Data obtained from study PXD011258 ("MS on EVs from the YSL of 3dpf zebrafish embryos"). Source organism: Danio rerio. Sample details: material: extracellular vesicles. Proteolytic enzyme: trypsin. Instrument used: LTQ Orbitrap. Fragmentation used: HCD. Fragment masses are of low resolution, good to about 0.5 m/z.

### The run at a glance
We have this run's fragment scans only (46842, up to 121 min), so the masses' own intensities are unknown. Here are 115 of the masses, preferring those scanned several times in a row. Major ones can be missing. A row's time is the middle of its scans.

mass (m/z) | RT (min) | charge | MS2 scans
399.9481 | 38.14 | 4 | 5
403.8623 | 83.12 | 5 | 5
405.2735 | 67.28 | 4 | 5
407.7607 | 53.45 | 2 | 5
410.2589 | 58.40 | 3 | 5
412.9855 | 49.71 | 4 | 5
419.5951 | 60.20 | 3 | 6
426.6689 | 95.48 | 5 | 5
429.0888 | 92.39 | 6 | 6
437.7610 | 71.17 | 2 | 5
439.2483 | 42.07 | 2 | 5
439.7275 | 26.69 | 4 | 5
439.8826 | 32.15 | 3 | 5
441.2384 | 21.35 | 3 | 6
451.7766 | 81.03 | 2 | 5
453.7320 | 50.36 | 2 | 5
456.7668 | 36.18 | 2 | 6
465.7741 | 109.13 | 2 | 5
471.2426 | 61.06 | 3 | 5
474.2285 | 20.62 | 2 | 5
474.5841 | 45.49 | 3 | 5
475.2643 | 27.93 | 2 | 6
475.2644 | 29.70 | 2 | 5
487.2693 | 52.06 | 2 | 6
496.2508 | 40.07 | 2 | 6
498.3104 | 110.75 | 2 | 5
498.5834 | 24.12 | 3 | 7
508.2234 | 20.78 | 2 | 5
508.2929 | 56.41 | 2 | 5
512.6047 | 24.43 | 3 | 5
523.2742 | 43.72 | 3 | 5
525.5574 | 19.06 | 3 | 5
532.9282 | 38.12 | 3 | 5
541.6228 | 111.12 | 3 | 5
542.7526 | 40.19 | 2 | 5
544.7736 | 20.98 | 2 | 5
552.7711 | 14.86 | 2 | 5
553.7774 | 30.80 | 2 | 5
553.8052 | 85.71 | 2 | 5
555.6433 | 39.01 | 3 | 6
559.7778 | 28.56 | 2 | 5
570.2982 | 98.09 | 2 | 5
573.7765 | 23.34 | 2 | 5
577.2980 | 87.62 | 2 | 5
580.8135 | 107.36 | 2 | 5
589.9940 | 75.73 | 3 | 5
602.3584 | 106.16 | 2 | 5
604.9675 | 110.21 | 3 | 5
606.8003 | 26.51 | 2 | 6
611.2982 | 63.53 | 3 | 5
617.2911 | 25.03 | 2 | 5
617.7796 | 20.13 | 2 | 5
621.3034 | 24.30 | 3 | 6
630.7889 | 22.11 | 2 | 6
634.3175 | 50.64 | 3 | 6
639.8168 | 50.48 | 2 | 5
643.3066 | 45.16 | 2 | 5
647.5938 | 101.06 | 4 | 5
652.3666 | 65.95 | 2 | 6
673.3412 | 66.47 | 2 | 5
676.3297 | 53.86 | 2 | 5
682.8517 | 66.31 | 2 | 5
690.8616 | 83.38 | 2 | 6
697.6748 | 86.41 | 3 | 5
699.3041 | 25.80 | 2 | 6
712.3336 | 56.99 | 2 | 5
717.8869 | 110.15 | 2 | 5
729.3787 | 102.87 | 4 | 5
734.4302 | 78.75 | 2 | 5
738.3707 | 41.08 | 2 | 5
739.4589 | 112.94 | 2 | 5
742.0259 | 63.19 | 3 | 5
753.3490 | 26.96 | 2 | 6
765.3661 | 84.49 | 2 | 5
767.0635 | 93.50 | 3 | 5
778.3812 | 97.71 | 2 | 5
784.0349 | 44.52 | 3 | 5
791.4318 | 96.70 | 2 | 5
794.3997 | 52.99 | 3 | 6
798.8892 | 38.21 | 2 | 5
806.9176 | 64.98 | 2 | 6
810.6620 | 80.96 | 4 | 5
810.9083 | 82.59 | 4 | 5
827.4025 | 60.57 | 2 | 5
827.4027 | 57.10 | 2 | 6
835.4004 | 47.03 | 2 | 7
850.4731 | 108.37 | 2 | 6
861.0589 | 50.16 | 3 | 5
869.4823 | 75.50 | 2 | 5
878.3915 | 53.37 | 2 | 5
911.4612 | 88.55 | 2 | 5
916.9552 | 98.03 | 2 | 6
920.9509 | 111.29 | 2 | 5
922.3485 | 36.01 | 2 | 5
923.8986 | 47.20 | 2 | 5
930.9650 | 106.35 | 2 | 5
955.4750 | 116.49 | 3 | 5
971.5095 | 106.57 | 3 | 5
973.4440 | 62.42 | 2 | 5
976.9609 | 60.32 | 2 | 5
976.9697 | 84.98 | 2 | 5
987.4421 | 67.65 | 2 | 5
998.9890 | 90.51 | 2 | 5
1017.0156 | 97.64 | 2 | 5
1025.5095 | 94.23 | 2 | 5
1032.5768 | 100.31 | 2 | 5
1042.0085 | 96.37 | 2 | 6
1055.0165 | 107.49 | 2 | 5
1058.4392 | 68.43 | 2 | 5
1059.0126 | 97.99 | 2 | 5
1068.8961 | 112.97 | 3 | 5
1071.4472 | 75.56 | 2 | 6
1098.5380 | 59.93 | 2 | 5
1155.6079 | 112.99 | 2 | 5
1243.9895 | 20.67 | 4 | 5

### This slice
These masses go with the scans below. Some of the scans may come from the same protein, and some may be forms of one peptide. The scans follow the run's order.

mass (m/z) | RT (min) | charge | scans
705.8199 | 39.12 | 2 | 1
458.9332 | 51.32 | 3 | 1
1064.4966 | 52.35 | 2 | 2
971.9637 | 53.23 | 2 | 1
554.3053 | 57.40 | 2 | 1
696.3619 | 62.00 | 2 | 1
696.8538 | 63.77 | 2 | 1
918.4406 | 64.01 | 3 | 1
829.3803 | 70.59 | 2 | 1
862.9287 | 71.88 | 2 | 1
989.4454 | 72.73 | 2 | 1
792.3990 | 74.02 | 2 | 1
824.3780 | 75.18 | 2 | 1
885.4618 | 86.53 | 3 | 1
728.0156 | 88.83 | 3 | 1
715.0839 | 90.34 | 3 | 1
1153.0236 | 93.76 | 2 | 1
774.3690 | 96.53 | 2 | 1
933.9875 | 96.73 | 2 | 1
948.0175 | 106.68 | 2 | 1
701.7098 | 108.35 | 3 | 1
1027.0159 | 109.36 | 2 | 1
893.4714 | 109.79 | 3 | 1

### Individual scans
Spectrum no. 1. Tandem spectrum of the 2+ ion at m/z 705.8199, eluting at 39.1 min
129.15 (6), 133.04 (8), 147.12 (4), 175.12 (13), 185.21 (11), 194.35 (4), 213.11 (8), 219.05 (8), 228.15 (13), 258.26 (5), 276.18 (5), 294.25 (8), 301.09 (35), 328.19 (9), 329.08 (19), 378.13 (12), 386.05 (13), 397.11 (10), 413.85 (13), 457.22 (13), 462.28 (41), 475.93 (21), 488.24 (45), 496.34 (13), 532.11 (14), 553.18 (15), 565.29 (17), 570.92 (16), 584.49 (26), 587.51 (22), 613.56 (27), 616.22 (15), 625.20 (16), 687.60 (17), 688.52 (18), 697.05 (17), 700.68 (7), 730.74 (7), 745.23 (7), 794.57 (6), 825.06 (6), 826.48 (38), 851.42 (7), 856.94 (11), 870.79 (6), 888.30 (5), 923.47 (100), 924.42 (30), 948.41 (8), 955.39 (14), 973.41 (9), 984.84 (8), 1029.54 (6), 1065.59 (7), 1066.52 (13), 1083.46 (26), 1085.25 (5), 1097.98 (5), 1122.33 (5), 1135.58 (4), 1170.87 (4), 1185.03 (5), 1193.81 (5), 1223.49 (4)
Potential peptides:
1. DPC[+57.0215]DPPGTPEAVR, probability 0.98
Protein: Titin isoform X1 (ttn.1, A0AC58GHJ4)
Peak identities:
* 175.12 = y1
* 826.48 = y8
* 413.85 = y8++
* 923.47 = y9
* 462.28 = y9++
* 213.11 = b2
* 488.24 = b4
* 1066.52 = b10
* 457.22 = y4-NH3
* 185.21 = a2
* 697.05 = prec-H2O++
* 924.42 = y9 M+1

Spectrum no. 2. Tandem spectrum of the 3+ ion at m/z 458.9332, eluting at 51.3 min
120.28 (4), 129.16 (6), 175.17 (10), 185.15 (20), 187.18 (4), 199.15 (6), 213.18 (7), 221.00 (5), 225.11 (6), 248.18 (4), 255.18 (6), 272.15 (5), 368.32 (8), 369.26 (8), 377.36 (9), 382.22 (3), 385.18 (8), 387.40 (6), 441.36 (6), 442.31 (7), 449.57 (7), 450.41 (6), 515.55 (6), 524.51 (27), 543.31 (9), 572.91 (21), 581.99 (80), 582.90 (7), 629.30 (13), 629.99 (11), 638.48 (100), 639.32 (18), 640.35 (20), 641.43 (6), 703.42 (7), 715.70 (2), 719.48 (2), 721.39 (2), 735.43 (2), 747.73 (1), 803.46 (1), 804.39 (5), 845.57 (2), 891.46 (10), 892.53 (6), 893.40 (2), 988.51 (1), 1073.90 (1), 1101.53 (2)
Potential peptides:
1. VLDRPGPPTGPLR, probability 0.99
Protein: Titin isoform X1 (ttn.1, A0AC58GHJ4)
Peak identities:
* 175.17 = y1
* 385.18 = y3
* 442.31 = y4
* 543.31 = y5
* 272.15 = y5++
* 640.35 = y6
* 369.26 = y7++
* 891.46 = y9
* 524.51 = y10++
* 581.99 = y11++
* 638.48 = y12++
* 213.18 = b2
* 735.43 = b7
* 719.48 = y7-H2O
* 572.91 = y11-H2O++
* 629.30 = y12-H2O++
* 185.15 = a2
* 641.43 = y6 M+1
* 892.53 = y9 M+1

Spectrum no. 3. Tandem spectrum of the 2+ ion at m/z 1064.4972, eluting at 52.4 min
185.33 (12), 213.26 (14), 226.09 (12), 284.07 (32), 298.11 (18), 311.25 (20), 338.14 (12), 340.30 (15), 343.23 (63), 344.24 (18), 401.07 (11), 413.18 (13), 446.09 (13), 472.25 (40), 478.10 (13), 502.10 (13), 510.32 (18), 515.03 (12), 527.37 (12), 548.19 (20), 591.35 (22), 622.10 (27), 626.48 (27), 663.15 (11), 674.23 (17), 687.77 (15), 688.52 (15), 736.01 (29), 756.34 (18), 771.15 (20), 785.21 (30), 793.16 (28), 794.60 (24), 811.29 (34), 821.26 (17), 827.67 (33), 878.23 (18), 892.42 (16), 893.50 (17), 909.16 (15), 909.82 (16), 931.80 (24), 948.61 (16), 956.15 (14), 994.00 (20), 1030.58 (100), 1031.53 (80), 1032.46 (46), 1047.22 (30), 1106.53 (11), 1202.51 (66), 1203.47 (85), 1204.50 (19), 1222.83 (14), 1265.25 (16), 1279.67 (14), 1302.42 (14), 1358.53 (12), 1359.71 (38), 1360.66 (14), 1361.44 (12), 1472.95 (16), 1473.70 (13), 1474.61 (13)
Potential peptides:
1. VLAENENGVGDPC[+57.0215]ETAEPVK, probability 0.99
Protein: Titin isoform X1 (ttn.1, A0AC58GHJ4)
Peak identities:
* 343.23 = y3
* 472.25 = y4
* 1030.58 = y9
* 1202.51 = y11
* 1358.53 = y13
* 213.26 = b2
* 284.07 = b3
* 413.18 = b4
* 527.37 = b5
* 827.67 = b8
* 756.34 = y7-NH3
* 510.32 = b5-NH3
* 185.33 = a2
* 1031.53 = y9 M+1

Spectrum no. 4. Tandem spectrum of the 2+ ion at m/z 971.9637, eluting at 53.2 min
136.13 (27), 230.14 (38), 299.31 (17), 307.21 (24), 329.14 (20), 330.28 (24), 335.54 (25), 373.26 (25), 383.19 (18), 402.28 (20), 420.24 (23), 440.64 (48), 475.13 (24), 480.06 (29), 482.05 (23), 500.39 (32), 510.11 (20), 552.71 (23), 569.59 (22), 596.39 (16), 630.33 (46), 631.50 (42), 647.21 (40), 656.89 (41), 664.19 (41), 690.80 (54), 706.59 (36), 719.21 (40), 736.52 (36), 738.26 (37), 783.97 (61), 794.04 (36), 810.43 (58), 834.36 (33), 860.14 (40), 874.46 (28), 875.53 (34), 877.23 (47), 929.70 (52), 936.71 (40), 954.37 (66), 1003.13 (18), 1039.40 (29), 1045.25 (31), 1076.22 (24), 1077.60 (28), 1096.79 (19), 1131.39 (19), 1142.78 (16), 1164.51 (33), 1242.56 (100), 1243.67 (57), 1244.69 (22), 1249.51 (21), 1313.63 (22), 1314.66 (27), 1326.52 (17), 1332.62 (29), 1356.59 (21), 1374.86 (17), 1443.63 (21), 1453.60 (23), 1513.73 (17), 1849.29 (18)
Potential peptides:
1. NSAGAVSNPSEPSDPIIC[+57.0215]K, probability 0.90
Protein: Titin isoform X1 (ttn.1, A0AC58GHJ4)
Peak identities:
* 307.21 = y2
* 420.24 = y3
* 630.33 = y5
* 929.70 = y8
* 1242.56 = y11
* 1356.59 = y12
* 1443.63 = y13
* 330.28 = b4
* 500.39 = b6
* 1313.63 = b14
* 402.28 = y3-H2O
* 383.19 = b5-H2O
* 482.05 = b6-H2O
* 373.26 = a5
* 1243.67 = y11 M+1

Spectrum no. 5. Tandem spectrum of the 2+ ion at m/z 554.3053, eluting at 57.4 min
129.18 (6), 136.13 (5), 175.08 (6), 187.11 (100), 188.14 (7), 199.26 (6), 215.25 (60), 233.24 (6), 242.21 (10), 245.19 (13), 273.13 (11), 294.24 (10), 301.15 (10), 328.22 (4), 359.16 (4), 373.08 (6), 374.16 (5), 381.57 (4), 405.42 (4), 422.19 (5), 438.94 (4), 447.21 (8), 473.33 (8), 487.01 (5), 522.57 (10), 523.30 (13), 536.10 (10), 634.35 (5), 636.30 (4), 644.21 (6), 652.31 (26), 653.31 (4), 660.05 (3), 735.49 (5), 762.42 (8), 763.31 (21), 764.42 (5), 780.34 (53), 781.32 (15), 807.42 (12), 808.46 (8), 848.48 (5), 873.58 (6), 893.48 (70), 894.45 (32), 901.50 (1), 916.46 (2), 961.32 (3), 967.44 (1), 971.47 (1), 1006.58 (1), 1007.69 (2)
Potential peptides:
1. TLIQETQFK, probability 0.99
Protein: Titin isoform X1 (ttn.1, A0AC58GHJ4)
Peak identities:
* 294.24 = y2
* 422.19 = y3
* 523.30 = y4
* 652.31 = y5
* 780.34 = y6
* 893.48 = y7
* 447.21 = y7++
* 1006.58 = y8
* 215.25 = b2
* 328.22 = b3
* 129.18 = y1-H2O
* 634.35 = y5-H2O
* 762.42 = y6-H2O
* 763.31 = y6-NH3
* 187.11 = a2
* 653.31 = y5 M+1
* 764.42 = y6-NH3 M+1
* 781.32 = y6 M+1
* 894.45 = y7 M+1

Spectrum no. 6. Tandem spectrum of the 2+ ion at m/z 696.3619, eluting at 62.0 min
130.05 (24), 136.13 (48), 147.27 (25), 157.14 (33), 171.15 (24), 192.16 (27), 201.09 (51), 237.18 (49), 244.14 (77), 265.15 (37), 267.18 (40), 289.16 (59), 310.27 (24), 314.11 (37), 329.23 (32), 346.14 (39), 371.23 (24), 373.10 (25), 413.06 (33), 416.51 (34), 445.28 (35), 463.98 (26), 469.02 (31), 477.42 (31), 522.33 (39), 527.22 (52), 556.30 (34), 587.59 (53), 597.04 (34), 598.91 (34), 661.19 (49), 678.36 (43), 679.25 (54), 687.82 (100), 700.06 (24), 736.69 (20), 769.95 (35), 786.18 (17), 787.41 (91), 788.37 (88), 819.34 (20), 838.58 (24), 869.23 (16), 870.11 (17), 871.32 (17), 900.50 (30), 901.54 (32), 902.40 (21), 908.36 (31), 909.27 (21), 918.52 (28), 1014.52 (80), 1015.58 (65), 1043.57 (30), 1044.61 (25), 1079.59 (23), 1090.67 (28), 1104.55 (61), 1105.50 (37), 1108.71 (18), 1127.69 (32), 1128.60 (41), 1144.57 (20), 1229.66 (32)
Potential peptides:
1. YTINISNGVGEPK, probability 0.95
Protein: Titin isoform X1 (ttn.1, A0AC58GHJ4)
Peak identities:
* 147.27 = y1
* 244.14 = y2
* 373.10 = y3
* 787.41 = y8
* 900.50 = y9
* 1014.52 = y10
* 1127.69 = y11
* 265.15 = b2
* 130.05 = y1-NH3
* 237.18 = a2
* 1015.58 = y10 M+1

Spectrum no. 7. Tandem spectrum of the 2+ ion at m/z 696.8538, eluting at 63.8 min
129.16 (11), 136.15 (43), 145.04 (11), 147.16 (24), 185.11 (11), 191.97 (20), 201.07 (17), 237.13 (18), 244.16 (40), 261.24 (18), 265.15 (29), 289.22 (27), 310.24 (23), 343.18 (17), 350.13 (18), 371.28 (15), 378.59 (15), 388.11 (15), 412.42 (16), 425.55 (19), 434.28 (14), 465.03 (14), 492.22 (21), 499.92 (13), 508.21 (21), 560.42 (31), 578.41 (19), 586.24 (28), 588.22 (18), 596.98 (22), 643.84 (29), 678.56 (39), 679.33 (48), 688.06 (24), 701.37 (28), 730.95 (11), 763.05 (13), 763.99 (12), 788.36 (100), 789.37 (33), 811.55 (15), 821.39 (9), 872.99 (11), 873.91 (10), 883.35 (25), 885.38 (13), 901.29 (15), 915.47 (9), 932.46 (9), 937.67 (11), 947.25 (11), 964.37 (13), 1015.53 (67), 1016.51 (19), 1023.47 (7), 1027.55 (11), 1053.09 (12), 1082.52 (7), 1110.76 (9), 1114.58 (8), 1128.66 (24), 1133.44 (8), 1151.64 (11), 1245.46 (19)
Against scan 6, the neutral mass is about 0.98 Da heavier. The peaks in common include scan 6's b2, y1 and y2.
Potential peptides:
1. YTINISN[+0.9840]GVGEPK, probability 0.98
Protein: Titin isoform X1 (ttn.1, A0AC58GHJ4)
Peak identities:
* 147.16 = y1
* 244.16 = y2
* 586.24 = y6
* 701.37 = y7
* 788.36 = y8
* 1015.53 = y10
* 1128.66 = y11
* 265.15 = b2
* 492.22 = b4
* 129.16 = y1-H2O
* 237.13 = a2
* 688.06 = prec-H2O++
* 789.37 = y8 M+1
* 1016.51 = y10 M+1

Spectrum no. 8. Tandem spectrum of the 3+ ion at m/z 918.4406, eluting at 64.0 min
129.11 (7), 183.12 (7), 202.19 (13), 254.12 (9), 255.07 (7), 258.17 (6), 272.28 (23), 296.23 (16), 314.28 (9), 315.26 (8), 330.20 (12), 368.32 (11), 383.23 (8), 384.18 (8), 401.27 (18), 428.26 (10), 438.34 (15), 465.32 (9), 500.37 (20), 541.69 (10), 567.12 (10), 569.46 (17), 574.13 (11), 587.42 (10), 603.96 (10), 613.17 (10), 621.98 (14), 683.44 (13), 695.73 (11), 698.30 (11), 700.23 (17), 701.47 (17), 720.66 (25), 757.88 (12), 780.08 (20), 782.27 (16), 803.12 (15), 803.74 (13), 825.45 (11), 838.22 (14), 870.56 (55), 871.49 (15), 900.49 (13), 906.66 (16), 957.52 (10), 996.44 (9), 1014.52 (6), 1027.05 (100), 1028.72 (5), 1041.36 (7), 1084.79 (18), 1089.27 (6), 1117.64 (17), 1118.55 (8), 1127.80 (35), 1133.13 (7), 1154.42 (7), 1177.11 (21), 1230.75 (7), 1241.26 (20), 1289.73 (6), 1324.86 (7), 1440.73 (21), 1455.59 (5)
Relative to scan 4, this peptide measures about 810.39 Da heavier. Recurring here: that scan's b4. Moved by the same mass: that scan's y2 to 1117.64 (y9 here), y3 to 1230.75 (y10 here), y5 to 1440.73 (y12 here).
Potential peptides:
1. NSAGAVSNPSEPSDPIIC[+57.0215]KDDVVEPR, probability 0.99
Protein: Titin isoform X1 (ttn.1, A0AC58GHJ4)
Peak identities:
* 272.28 = y2
* 957.52 = y8
* 1117.64 = y9
* 1230.75 = y10
* 1440.73 = y12
* 870.56 = y15++
* 1027.05 = y18++
* 1241.26 = y23++
* 202.19 = b2
* 330.20 = b4
* 587.42 = b7
* 1014.52 = b11
* 683.44 = b8-H2O
* 996.44 = b11-H2O
* 384.18 = b5-NH3 or y3-NH3
* 401.27 = y3 or b5
* 500.37 = y4 or b6
* 1127.80 = y20++ or b22++
* 1177.11 = b23++ or y21++
* 1118.55 = y9 M+1

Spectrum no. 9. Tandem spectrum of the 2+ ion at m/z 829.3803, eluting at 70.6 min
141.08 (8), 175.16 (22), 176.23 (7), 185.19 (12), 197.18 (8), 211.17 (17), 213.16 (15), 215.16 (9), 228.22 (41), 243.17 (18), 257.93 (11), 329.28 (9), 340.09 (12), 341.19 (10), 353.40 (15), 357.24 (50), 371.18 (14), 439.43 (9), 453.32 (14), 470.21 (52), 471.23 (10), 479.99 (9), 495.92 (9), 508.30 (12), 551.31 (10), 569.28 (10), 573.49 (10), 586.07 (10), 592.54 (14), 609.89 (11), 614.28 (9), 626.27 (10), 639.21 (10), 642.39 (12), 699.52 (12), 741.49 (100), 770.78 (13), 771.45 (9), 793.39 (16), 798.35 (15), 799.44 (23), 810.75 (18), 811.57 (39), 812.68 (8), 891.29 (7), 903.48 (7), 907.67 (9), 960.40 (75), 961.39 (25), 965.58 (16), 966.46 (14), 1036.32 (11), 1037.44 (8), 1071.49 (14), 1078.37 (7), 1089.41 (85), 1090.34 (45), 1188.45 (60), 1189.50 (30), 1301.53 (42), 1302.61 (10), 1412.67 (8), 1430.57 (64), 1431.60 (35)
Potential peptides:
1. VQELVEGC[+57.0215]EYEFR, probability 0.99
Protein: Titin isoform X1 (ttn.1, A0AC58GHJ4)
Peak identities:
* 175.16 = y1
* 614.28 = y4
* 903.48 = y6
* 960.40 = y7
* 1089.41 = y8
* 1188.45 = y9
* 1301.53 = y10
* 1430.57 = y11
* 228.22 = b2
* 357.24 = b3
* 470.21 = b4
* 569.28 = b5
* 1071.49 = y8-H2O
* 642.39 = y10-H2O++
* 1412.67 = y11-H2O
* 211.17 = b2-NH3
* 340.09 = b3-NH3
* 453.32 = b4-NH3
* 551.31 = b5-H2O
* 329.28 = a3
* 471.23 = b4 M+1
* 961.39 = y7 M+1
* 1090.34 = y8 M+1
* 1189.50 = y9 M+1
* 1302.61 = y10 M+1
* 1431.60 = y11 M+1

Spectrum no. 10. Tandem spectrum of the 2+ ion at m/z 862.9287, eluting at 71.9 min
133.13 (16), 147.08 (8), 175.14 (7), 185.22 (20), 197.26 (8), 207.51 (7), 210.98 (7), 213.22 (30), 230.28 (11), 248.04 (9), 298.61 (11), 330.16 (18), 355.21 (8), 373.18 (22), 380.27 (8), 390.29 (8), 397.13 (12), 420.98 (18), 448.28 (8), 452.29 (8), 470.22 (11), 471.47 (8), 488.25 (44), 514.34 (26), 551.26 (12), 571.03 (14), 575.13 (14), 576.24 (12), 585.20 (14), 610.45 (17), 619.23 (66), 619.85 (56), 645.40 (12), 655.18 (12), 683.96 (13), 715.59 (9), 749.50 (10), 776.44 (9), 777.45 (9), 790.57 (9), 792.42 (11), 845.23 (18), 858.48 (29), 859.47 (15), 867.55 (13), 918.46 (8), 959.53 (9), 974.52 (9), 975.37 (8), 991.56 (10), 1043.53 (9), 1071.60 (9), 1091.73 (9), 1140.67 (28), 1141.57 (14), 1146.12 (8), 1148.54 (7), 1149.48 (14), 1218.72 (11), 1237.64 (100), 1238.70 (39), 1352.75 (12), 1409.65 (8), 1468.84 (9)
Potential peptides:
1. DPC[+57.0215]DPPGQPVITSITK, probability 0.99
Protein: Titin isoform X1 (ttn.1, A0AC58GHJ4)
Peak identities:
* 147.08 = y1
* 248.04 = y2
* 448.28 = y4
* 858.48 = y8
* 1043.53 = y10
* 1140.67 = y11
* 571.03 = y11++
* 1237.64 = y12
* 619.23 = y12++
* 1352.75 = y13
* 213.22 = b2
* 373.18 = b3
* 488.25 = b4
* 585.20 = b5
* 867.55 = b8
* 230.28 = y2-H2O
* 645.40 = y6-NH3
* 355.21 = b3-H2O
* 470.22 = b4-H2O
* 185.22 = a2
* 1148.54 = a11
* 859.47 = y8 M+1
* 1141.57 = y11 M+1
* 1238.70 = y12 M+1

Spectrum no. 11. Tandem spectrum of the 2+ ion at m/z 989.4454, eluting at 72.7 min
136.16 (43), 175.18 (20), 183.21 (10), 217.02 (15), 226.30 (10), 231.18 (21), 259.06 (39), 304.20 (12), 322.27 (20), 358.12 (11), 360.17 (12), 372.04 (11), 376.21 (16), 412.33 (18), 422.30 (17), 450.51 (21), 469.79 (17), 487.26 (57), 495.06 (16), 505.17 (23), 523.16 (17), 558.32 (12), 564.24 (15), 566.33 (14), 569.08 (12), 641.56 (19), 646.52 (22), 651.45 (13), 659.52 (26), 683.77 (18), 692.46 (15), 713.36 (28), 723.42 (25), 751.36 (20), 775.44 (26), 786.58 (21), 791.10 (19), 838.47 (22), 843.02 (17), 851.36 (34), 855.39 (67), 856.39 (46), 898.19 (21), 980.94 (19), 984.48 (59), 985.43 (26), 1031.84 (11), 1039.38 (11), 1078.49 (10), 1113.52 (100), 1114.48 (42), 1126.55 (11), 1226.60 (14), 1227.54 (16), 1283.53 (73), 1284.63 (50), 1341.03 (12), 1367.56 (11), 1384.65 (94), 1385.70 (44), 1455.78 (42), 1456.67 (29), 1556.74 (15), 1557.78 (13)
Potential peptides:
1. EEYTATGLEEGANYQFR, probability 0.99
Protein: Titin isoform X1 (ttn.1, A0AC58GHJ4)
Peak identities:
* 175.18 = y1
* 322.27 = y2
* 855.39 = y7
* 984.48 = y8
* 1113.52 = y9
* 1226.60 = y10
* 1283.53 = y11
* 1384.65 = y12
* 1455.78 = y13
* 1556.74 = y14
* 259.06 = b2
* 422.30 = b3
* 523.16 = b4
* 304.20 = y2-H2O
* 838.47 = y7-NH3
* 505.17 = b4-H2O
* 231.18 = a2
* 566.33 = a5
* 136.16 = imm Y
* 856.39 = y7 M+1
* 985.43 = y8 M+1
* 1114.48 = y9 M+1
* 1284.63 = y11 M+1
* 1385.70 = y12 M+1
* 1456.67 = y13 M+1
* 1557.78 = y14 M+1

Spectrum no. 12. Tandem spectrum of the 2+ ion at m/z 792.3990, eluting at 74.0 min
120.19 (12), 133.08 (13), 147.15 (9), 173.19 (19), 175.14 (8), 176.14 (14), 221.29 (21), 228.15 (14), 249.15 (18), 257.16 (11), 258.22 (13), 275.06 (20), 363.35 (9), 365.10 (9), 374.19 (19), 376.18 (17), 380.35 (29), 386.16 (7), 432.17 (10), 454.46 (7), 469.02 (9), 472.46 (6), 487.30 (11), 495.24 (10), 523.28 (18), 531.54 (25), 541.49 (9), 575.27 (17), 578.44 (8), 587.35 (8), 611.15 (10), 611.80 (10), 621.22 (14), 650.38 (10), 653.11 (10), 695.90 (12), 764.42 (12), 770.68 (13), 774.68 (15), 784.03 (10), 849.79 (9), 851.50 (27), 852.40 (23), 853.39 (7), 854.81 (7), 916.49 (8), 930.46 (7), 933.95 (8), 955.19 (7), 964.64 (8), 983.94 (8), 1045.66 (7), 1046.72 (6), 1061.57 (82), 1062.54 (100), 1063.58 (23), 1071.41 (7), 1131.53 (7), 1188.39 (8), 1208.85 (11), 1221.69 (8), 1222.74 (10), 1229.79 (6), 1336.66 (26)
Potential peptides:
1. FTGGC[+57.0215]PISNYIVQK, probability 0.99
Protein: Titin isoform X1 (ttn.1, A0AC58GHJ4)
Peak identities:
* 147.15 = y1
* 275.06 = y2
* 374.19 = y3
* 487.30 = y4
* 650.38 = y5
* 764.42 = y6
* 851.50 = y7
* 964.64 = y8
* 1061.57 = y9
* 531.54 = y9++
* 1221.69 = y10
* 611.80 = y10++
* 249.15 = b2
* 523.28 = b5
* 257.16 = y2-H2O
* 258.22 = y2-NH3
* 916.49 = b9-H2O
* 495.24 = a5

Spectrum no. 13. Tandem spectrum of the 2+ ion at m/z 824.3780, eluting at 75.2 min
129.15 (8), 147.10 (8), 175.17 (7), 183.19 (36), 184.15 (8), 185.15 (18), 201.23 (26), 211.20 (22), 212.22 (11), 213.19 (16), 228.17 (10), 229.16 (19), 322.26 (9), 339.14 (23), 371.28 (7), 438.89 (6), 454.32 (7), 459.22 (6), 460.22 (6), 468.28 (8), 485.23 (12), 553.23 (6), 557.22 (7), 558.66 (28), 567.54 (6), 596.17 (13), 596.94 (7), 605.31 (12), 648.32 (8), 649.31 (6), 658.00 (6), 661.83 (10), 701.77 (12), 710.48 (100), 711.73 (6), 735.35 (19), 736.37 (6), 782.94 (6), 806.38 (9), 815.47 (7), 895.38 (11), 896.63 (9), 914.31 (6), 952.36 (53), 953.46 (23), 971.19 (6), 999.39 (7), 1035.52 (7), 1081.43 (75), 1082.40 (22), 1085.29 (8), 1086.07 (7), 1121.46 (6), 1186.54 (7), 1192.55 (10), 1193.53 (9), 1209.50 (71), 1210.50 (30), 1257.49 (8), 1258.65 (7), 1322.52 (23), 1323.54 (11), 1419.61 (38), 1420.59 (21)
Potential peptides:
1. VEPLQEGC[+57.0215]SYYFR, probability 0.99
Protein: Titin isoform X1 (ttn.1, A0AC58GHJ4)
Peak identities:
* 175.17 = y1
* 322.26 = y2
* 485.23 = y3
* 648.32 = y4
* 735.35 = y5
* 895.38 = y6
* 952.36 = y7
* 1081.43 = y8
* 1209.50 = y9
* 605.31 = y9++
* 1322.52 = y10
* 661.83 = y10++
* 1419.61 = y11
* 710.48 = y11++
* 229.16 = b2
* 1192.55 = y9-NH3
* 211.20 = b2-H2O
* 201.23 = a2
* 815.47 = prec-H2O++
* 953.46 = y7 M+1
* 1082.40 = y8 M+1
* 1193.53 = y9-NH3 M+1
* 1210.50 = y9 M+1
* 1323.54 = y10 M+1
* 1420.59 = y11 M+1

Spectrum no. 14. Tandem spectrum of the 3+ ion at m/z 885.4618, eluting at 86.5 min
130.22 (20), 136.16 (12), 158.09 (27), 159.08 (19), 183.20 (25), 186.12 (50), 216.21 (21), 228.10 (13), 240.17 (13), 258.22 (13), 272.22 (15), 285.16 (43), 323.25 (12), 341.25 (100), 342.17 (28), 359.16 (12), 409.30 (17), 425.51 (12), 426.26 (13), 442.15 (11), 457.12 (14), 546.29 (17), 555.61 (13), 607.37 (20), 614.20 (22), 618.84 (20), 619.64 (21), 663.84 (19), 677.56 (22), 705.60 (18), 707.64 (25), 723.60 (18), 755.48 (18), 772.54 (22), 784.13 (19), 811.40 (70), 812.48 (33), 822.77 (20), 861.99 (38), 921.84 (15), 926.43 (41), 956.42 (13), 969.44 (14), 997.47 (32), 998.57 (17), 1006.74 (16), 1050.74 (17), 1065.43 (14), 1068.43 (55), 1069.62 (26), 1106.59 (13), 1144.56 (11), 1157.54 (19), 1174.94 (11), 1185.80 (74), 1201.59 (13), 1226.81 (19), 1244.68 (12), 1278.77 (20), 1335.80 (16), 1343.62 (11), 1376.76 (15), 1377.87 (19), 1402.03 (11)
Potential peptides:
1. NAVGTISKPSYNSGPIAALDEVEPPK, probability 0.90
Protein: Titin isoform X1 (ttn.1, A0AC58GHJ4)
Peak identities:
* 341.25 = y3
* 926.43 = y8
* 997.47 = y9
* 1068.43 = y10
* 1278.77 = y12
* 1335.80 = y13
* 1006.74 = y19++
* 1106.59 = y21++
* 1185.80 = y23++
* 186.12 = b2
* 285.16 = b3
* 1376.76 = b14
* 921.84 = b19++
* 323.25 = y3-H2O
* 158.09 = a2
* 1157.54 = b23++ or y22++
* 136.16 = imm Y
* 998.57 = y9 M+1
* 1069.62 = y10 M+1

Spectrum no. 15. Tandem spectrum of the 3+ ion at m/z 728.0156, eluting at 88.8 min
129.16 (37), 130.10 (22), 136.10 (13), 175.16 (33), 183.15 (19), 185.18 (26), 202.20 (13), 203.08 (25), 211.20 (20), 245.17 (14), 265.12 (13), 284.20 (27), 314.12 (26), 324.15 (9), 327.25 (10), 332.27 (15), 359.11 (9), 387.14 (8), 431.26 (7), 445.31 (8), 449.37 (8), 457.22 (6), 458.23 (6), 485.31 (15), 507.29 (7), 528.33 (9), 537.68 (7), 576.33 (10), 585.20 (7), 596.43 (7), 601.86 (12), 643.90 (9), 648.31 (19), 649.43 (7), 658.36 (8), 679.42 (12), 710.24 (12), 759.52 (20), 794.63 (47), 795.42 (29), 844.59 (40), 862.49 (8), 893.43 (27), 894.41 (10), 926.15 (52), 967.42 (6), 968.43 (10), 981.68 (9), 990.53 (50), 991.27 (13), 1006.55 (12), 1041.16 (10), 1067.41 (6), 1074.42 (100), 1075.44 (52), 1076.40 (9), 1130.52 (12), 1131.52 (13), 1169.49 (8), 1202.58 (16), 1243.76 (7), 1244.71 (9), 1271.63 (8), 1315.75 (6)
Potential peptides:
1. TTEYVASDLKPDVDYYFR, probability 0.99
Protein: Titin isoform X1 (ttn.1, A0AC58GHJ4)
Peak identities:
* 175.16 = y1
* 485.31 = y3
* 648.31 = y4
* 862.49 = y6
* 1074.42 = y8
* 537.68 = y8++
* 1202.58 = y9
* 601.86 = y9++
* 1315.75 = y10
* 658.36 = y10++
* 759.52 = y12++
* 794.63 = y13++
* 844.59 = y14++
* 926.15 = y15++
* 990.53 = y16++
* 1041.16 = y17++
* 203.08 = b2
* 332.27 = b3
* 710.24 = b13++
* 981.68 = y16-H2O++
* 185.18 = b2-H2O
* 314.12 = b3-H2O
* 576.33 = b5-H2O
* 136.10 = imm Y
* 1075.44 = y8 M+1

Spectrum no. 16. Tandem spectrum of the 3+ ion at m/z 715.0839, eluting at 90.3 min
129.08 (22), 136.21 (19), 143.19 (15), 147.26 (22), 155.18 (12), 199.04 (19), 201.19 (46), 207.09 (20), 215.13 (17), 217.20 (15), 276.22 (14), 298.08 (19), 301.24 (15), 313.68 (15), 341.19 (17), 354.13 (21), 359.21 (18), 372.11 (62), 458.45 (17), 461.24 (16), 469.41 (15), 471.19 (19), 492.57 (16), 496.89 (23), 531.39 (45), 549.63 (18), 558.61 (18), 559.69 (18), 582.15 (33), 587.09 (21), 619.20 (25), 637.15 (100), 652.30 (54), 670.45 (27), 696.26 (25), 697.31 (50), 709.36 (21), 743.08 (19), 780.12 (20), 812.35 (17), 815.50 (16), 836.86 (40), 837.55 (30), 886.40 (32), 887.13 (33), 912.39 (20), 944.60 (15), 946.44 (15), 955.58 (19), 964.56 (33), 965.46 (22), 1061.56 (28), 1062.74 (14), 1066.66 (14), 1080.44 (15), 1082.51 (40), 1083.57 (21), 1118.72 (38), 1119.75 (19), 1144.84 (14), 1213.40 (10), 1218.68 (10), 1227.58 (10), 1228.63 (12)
Potential peptides:
1. SFHVQVITLGPPSKPIGPIR, probability 0.90
Protein: Titin isoform X1 (ttn.1, A0AC58GHJ4)
Peak identities:
* 652.30 = y6
* 964.56 = y9
* 1061.56 = y10
* 531.39 = y10++
* 1118.72 = y11
* 836.86 = y16++
* 558.61 = y16+++
* 886.40 = y17++
* 637.15 = y18+++
* 372.11 = b3
* 471.19 = b4
* 912.39 = b8
* 1082.51 = b10
* 354.13 = b3-H2O
* 207.09 = a2
* 709.36 = prec-H2O+++
* 965.46 = y9 M+1
* 1062.74 = y10 M+1
* 1083.57 = b10 M+1
* 1119.75 = y11 M+1

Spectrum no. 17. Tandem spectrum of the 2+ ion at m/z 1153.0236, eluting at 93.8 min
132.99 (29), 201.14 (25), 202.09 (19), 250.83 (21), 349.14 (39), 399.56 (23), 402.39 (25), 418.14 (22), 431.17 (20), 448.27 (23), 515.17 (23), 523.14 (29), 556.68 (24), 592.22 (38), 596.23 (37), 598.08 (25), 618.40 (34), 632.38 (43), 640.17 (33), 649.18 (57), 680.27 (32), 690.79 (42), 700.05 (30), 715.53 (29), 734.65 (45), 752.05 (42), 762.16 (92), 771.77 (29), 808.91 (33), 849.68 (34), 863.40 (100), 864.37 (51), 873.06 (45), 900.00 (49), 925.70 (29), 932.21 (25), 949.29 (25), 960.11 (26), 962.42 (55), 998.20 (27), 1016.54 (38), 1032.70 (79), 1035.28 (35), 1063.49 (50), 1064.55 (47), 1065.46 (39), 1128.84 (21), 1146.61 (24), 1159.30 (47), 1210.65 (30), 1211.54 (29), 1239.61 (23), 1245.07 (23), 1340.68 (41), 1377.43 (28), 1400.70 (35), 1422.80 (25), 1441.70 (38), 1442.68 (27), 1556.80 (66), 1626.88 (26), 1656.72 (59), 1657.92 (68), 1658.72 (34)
Potential peptides:
1. SNFSNVTDTEFTVTGLAC[+57.0215]GER, probability 0.90
Protein: Titin isoform X1 (ttn.1, A0AC58GHJ4)
Peak identities:
* 592.22 = y5
* 863.40 = y8
* 962.42 = y9
* 1063.49 = y10
* 1210.65 = y11
* 1656.72 = y15
* 202.09 = b2
* 349.14 = b3
* 649.18 = b6
* 418.14 = b4-H2O
* 949.29 = b9-NH3
* 864.37 = y8 M+1
* 1211.54 = y11 M+1
* 1657.92 = y15 M+1

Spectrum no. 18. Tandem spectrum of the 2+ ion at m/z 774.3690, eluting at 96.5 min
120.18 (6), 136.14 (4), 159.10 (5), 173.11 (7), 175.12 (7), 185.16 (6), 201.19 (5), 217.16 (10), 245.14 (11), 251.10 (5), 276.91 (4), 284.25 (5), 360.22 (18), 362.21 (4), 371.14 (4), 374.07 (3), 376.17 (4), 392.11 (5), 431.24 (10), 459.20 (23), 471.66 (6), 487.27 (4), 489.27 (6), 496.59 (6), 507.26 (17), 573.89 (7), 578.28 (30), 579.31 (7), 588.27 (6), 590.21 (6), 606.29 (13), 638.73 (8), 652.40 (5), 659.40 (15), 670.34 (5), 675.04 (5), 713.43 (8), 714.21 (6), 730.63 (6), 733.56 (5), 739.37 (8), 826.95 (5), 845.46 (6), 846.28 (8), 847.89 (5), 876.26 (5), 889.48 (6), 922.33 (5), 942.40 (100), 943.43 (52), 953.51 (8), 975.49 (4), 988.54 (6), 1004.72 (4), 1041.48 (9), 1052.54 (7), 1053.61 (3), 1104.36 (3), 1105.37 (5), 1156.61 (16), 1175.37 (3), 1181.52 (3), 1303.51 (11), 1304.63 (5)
Potential peptides:
1. FPFDVPGEPLNC[+57.0215]R, probability 0.99
Protein: Titin isoform X1 (ttn.1, A0AC58GHJ4)
Peak identities:
* 175.12 = y1
* 659.40 = y5
* 845.46 = y7
* 942.40 = y8
* 1041.48 = y9
* 1156.61 = y10
* 1303.51 = y11
* 652.40 = y11++
* 245.14 = b2
* 392.11 = b3
* 507.26 = b4
* 606.29 = b5
* 889.48 = b8
* 431.24 = y3-H2O
* 489.27 = b4-H2O
* 588.27 = b5-H2O
* 217.16 = a2
* 578.28 = a5
* 943.43 = y8 M+1
* 1304.63 = y11 M+1

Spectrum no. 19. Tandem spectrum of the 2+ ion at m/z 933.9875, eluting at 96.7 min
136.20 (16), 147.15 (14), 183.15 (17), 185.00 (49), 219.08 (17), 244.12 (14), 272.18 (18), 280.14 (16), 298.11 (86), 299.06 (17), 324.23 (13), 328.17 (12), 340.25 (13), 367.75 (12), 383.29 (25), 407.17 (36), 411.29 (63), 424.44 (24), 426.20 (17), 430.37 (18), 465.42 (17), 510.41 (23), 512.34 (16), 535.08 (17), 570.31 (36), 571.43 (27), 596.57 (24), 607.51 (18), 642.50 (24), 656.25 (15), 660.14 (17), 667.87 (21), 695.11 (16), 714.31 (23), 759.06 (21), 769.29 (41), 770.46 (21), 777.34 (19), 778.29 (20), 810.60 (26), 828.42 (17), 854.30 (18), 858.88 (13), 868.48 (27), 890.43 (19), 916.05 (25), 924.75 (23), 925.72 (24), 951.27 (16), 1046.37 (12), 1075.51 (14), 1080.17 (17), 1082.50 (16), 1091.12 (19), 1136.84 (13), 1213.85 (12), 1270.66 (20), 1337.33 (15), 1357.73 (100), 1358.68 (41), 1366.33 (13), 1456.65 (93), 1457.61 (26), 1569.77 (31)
Potential peptides:
1. SPILVSEC[+57.0215]IVAQYPYK, probability 0.99
Protein: Titin isoform X1 (ttn.1, A0AC58GHJ4)
Peak identities:
* 147.15 = y1
* 407.17 = y3
* 570.31 = y4
* 769.29 = y6
* 868.48 = y7
* 1270.66 = y10
* 1357.73 = y11
* 1456.65 = y12
* 1569.77 = y13
* 890.43 = y15++
* 185.00 = b2
* 298.11 = b3
* 411.29 = b4
* 510.41 = b5
* 280.14 = b3-H2O
* 383.29 = a4
* 770.46 = y6 M+1
* 1358.68 = y11 M+1
* 1457.61 = y12 M+1

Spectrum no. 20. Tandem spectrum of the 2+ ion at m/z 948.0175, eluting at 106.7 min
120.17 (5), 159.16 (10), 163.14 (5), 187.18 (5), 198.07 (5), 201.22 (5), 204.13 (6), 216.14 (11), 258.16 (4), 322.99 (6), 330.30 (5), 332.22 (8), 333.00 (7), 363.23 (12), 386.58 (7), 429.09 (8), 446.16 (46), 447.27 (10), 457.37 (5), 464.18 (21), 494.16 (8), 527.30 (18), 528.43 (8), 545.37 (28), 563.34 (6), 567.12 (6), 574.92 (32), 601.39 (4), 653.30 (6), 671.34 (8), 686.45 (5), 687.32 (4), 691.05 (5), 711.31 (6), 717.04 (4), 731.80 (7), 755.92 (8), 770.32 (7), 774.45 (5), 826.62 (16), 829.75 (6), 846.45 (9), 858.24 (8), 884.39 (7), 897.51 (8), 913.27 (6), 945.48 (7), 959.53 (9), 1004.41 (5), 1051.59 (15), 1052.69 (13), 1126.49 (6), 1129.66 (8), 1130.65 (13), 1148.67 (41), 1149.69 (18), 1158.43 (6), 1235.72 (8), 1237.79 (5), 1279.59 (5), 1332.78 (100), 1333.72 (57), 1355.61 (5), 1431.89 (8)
Potential peptides:
1. NTFTVPSPPGAPEILAVGK, probability 0.99
Protein: Titin isoform X1 (ttn.1, A0AC58GHJ4)
Peak identities:
* 204.13 = y2
* 826.62 = y8
* 897.51 = y9
* 1148.67 = y12
* 574.92 = y12++
* 1235.72 = y13
* 1332.78 = y14
* 1431.89 = y15
* 216.14 = b2
* 363.23 = b3
* 464.18 = b4
* 563.34 = b5
* 187.18 = y2-NH3
* 1130.65 = y12-H2O
* 198.07 = b2-H2O
* 446.16 = b4-H2O
* 545.37 = b5-H2O
* 1051.59 = y11 or b11-H2O
* 120.17 = imm F
* 1149.69 = y12 M+1
* 1333.72 = y14 M+1

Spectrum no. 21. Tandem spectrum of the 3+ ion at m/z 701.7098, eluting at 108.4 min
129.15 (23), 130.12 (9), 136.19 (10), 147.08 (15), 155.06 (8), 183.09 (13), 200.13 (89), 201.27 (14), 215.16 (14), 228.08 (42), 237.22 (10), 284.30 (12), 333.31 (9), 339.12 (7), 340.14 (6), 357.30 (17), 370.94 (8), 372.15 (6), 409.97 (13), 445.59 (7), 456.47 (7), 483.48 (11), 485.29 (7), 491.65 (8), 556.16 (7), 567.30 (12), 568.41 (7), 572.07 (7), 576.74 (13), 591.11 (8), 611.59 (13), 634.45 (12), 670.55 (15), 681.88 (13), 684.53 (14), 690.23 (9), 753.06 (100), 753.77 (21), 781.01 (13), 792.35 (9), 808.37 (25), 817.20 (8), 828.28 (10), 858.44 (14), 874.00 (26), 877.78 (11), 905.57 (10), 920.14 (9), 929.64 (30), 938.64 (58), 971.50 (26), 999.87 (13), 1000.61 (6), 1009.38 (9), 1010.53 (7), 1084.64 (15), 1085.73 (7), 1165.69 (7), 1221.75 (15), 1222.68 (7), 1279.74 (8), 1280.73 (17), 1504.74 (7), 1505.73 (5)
Potential peptides:
1. NIEIEPSVHLLFNTYSVK, probability 0.99
Protein: Titin isoform X1 (ttn.1, A0AC58GHJ4)
Peak identities:
* 147.08 = y1
* 333.31 = y3
* 858.44 = y7
* 971.50 = y8
* 1084.64 = y9
* 1221.75 = y10
* 611.59 = y10++
* 1504.74 = y13
* 753.06 = y13++
* 874.00 = y15++
* 938.64 = y16++
* 228.08 = b2
* 357.30 = b3
* 567.30 = b10++
* 753.77 = b13++
* 129.15 = y1-H2O
* 339.12 = b3-H2O
* 200.13 = a2
* 929.64 = b16++ or y16-H2O++
* 136.19 = imm Y
* 1085.73 = y9 M+1
* 1222.68 = y10 M+1
* 1505.73 = y13 M+1

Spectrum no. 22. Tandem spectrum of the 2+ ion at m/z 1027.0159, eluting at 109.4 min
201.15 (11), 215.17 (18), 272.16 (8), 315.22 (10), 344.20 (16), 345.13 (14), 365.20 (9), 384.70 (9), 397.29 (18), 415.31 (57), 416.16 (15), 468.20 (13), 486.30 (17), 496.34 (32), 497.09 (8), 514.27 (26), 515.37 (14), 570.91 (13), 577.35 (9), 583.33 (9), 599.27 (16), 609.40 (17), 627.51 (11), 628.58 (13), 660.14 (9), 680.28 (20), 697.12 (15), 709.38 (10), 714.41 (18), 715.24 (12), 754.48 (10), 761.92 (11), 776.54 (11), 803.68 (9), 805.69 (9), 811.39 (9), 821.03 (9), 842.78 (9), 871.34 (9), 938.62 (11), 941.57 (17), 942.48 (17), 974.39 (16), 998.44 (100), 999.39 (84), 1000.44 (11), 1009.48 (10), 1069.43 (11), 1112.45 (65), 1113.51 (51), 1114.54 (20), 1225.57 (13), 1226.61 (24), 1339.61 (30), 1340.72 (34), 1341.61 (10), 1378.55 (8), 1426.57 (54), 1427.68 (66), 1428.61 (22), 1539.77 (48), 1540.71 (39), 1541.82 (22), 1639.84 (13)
Potential peptides:
1. TLEAVISNLNPGEEYTFR, probability 0.99
Protein: Titin isoform X1 (ttn.1, A0AC58GHJ4)
Peak identities:
* 998.44 = y8
* 1112.45 = y9
* 1225.57 = y10
* 1339.61 = y11
* 1426.57 = y12
* 1539.77 = y13
* 215.17 = b2
* 344.20 = b3
* 415.31 = b4
* 514.27 = b5
* 627.51 = b6
* 714.41 = b7
* 941.57 = b9
* 397.29 = b4-H2O
* 496.34 = b5-H2O
* 609.40 = b6-H2O
* 811.39 = b8-NH3
* 486.30 = a5
* 416.16 = b4 M+1
* 1113.51 = y9 M+1
* 1540.71 = y13 M+1

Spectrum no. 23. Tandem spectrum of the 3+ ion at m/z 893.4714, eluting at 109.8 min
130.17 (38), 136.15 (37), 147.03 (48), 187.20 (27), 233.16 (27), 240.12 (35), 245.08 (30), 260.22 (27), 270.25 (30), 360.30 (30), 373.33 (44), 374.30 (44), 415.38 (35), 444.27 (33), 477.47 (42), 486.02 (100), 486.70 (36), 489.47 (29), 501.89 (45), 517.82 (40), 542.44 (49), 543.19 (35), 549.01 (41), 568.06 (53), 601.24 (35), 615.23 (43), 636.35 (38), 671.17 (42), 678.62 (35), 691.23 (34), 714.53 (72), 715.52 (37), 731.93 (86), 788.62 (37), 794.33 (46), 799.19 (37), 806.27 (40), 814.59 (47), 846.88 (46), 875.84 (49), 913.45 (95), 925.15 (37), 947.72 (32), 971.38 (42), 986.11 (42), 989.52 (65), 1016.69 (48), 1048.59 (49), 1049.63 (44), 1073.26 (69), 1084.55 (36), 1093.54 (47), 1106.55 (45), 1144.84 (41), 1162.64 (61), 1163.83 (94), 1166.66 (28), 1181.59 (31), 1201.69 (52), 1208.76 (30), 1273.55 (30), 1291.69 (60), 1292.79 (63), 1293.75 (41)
Potential peptides:
1. DEKELVTSSIVSVENTTDSSAILIK, probability 0.99
Protein: Titin isoform X1 (ttn.1, A0AC58GHJ4)
Peak identities:
* 147.03 = y1
* 260.22 = y2
* 373.33 = y3
* 947.72 = y9
* 1048.59 = y10
* 1162.64 = y11
* 1291.69 = y12
* 245.08 = b2
* 615.23 = b5
* 989.52 = b9
* 1201.69 = b11
* 270.25 = y5-H2O++
* 187.20 = b3++ or y3++

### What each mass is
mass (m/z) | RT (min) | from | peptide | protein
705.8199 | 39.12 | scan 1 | DPC[+57.0215]DPPGTPEAVR | ttn.1
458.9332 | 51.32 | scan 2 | VLDRPGPPTGPLR | ttn.1
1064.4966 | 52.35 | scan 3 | VLAENENGVGDPC[+57.0215]ETAEPVK | ttn.1
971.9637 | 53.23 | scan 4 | NSAGAVSNPSEPSDPIIC[+57.0215]K | ttn.1
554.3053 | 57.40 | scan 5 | TLIQETQFK | ttn.1
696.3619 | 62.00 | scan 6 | YTINISNGVGEPK | ttn.1
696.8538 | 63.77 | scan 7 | YTINISN[+0.9840]GVGEPK | ttn.1
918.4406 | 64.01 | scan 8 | NSAGAVSNPSEPSDPIIC[+57.0215]KDDVVEPR | ttn.1
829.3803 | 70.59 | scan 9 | VQELVEGC[+57.0215]EYEFR | ttn.1
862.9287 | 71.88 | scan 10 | DPC[+57.0215]DPPGQPVITSITK | ttn.1
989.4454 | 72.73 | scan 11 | EEYTATGLEEGANYQFR | ttn.1
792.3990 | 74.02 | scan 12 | FTGGC[+57.0215]PISNYIVQK | ttn.1
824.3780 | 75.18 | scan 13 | VEPLQEGC[+57.0215]SYYFR | ttn.1
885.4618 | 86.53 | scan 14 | NAVGTISKPSYNSGPIAALDEVEPPK | ttn.1
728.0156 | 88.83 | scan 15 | TTEYVASDLKPDVDYYFR | ttn.1
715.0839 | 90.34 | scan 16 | SFHVQVITLGPPSKPIGPIR | ttn.1
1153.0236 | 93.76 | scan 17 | SNFSNVTDTEFTVTGLAC[+57.0215]GER | ttn.1
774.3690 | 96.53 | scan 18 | FPFDVPGEPLNC[+57.0215]R | ttn.1
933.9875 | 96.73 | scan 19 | SPILVSEC[+57.0215]IVAQYPYK | ttn.1
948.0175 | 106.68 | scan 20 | NTFTVPSPPGAPEILAVGK | ttn.1
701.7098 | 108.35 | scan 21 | NIEIEPSVHLLFNTYSVK | ttn.1
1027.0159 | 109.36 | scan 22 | TLEAVISNLNPGEEYTFR | ttn.1
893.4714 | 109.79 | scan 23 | DEKELVTSSIVSVENTTDSSAILIK | ttn.1

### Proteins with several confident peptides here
- Scans 1, 2, 3, 4, 5, 6, 7, 8, 9, 10, 11, 12, 13, 14, 15, 16, 17, 18, 19, 20, 21, 22 and 23: 22 peptides of Titin isoform X1 (ttn.1, A0AC58GHJ4). These scans cover residues 11352-11364, 13407-13419, 13569-13585, 15758-15783, 16649-16664, 17438-17450, 17529-17546, 17693-17706, 17819-17827, 17863-17875, 17943-17968, 19141-19153, 19733-19750, 20026-20041, 21252-21276, 21567-21584, 21685-21697, 21782-21801, 21989-22008, 22246-22266 and 23577-23595 of its 27553 residues.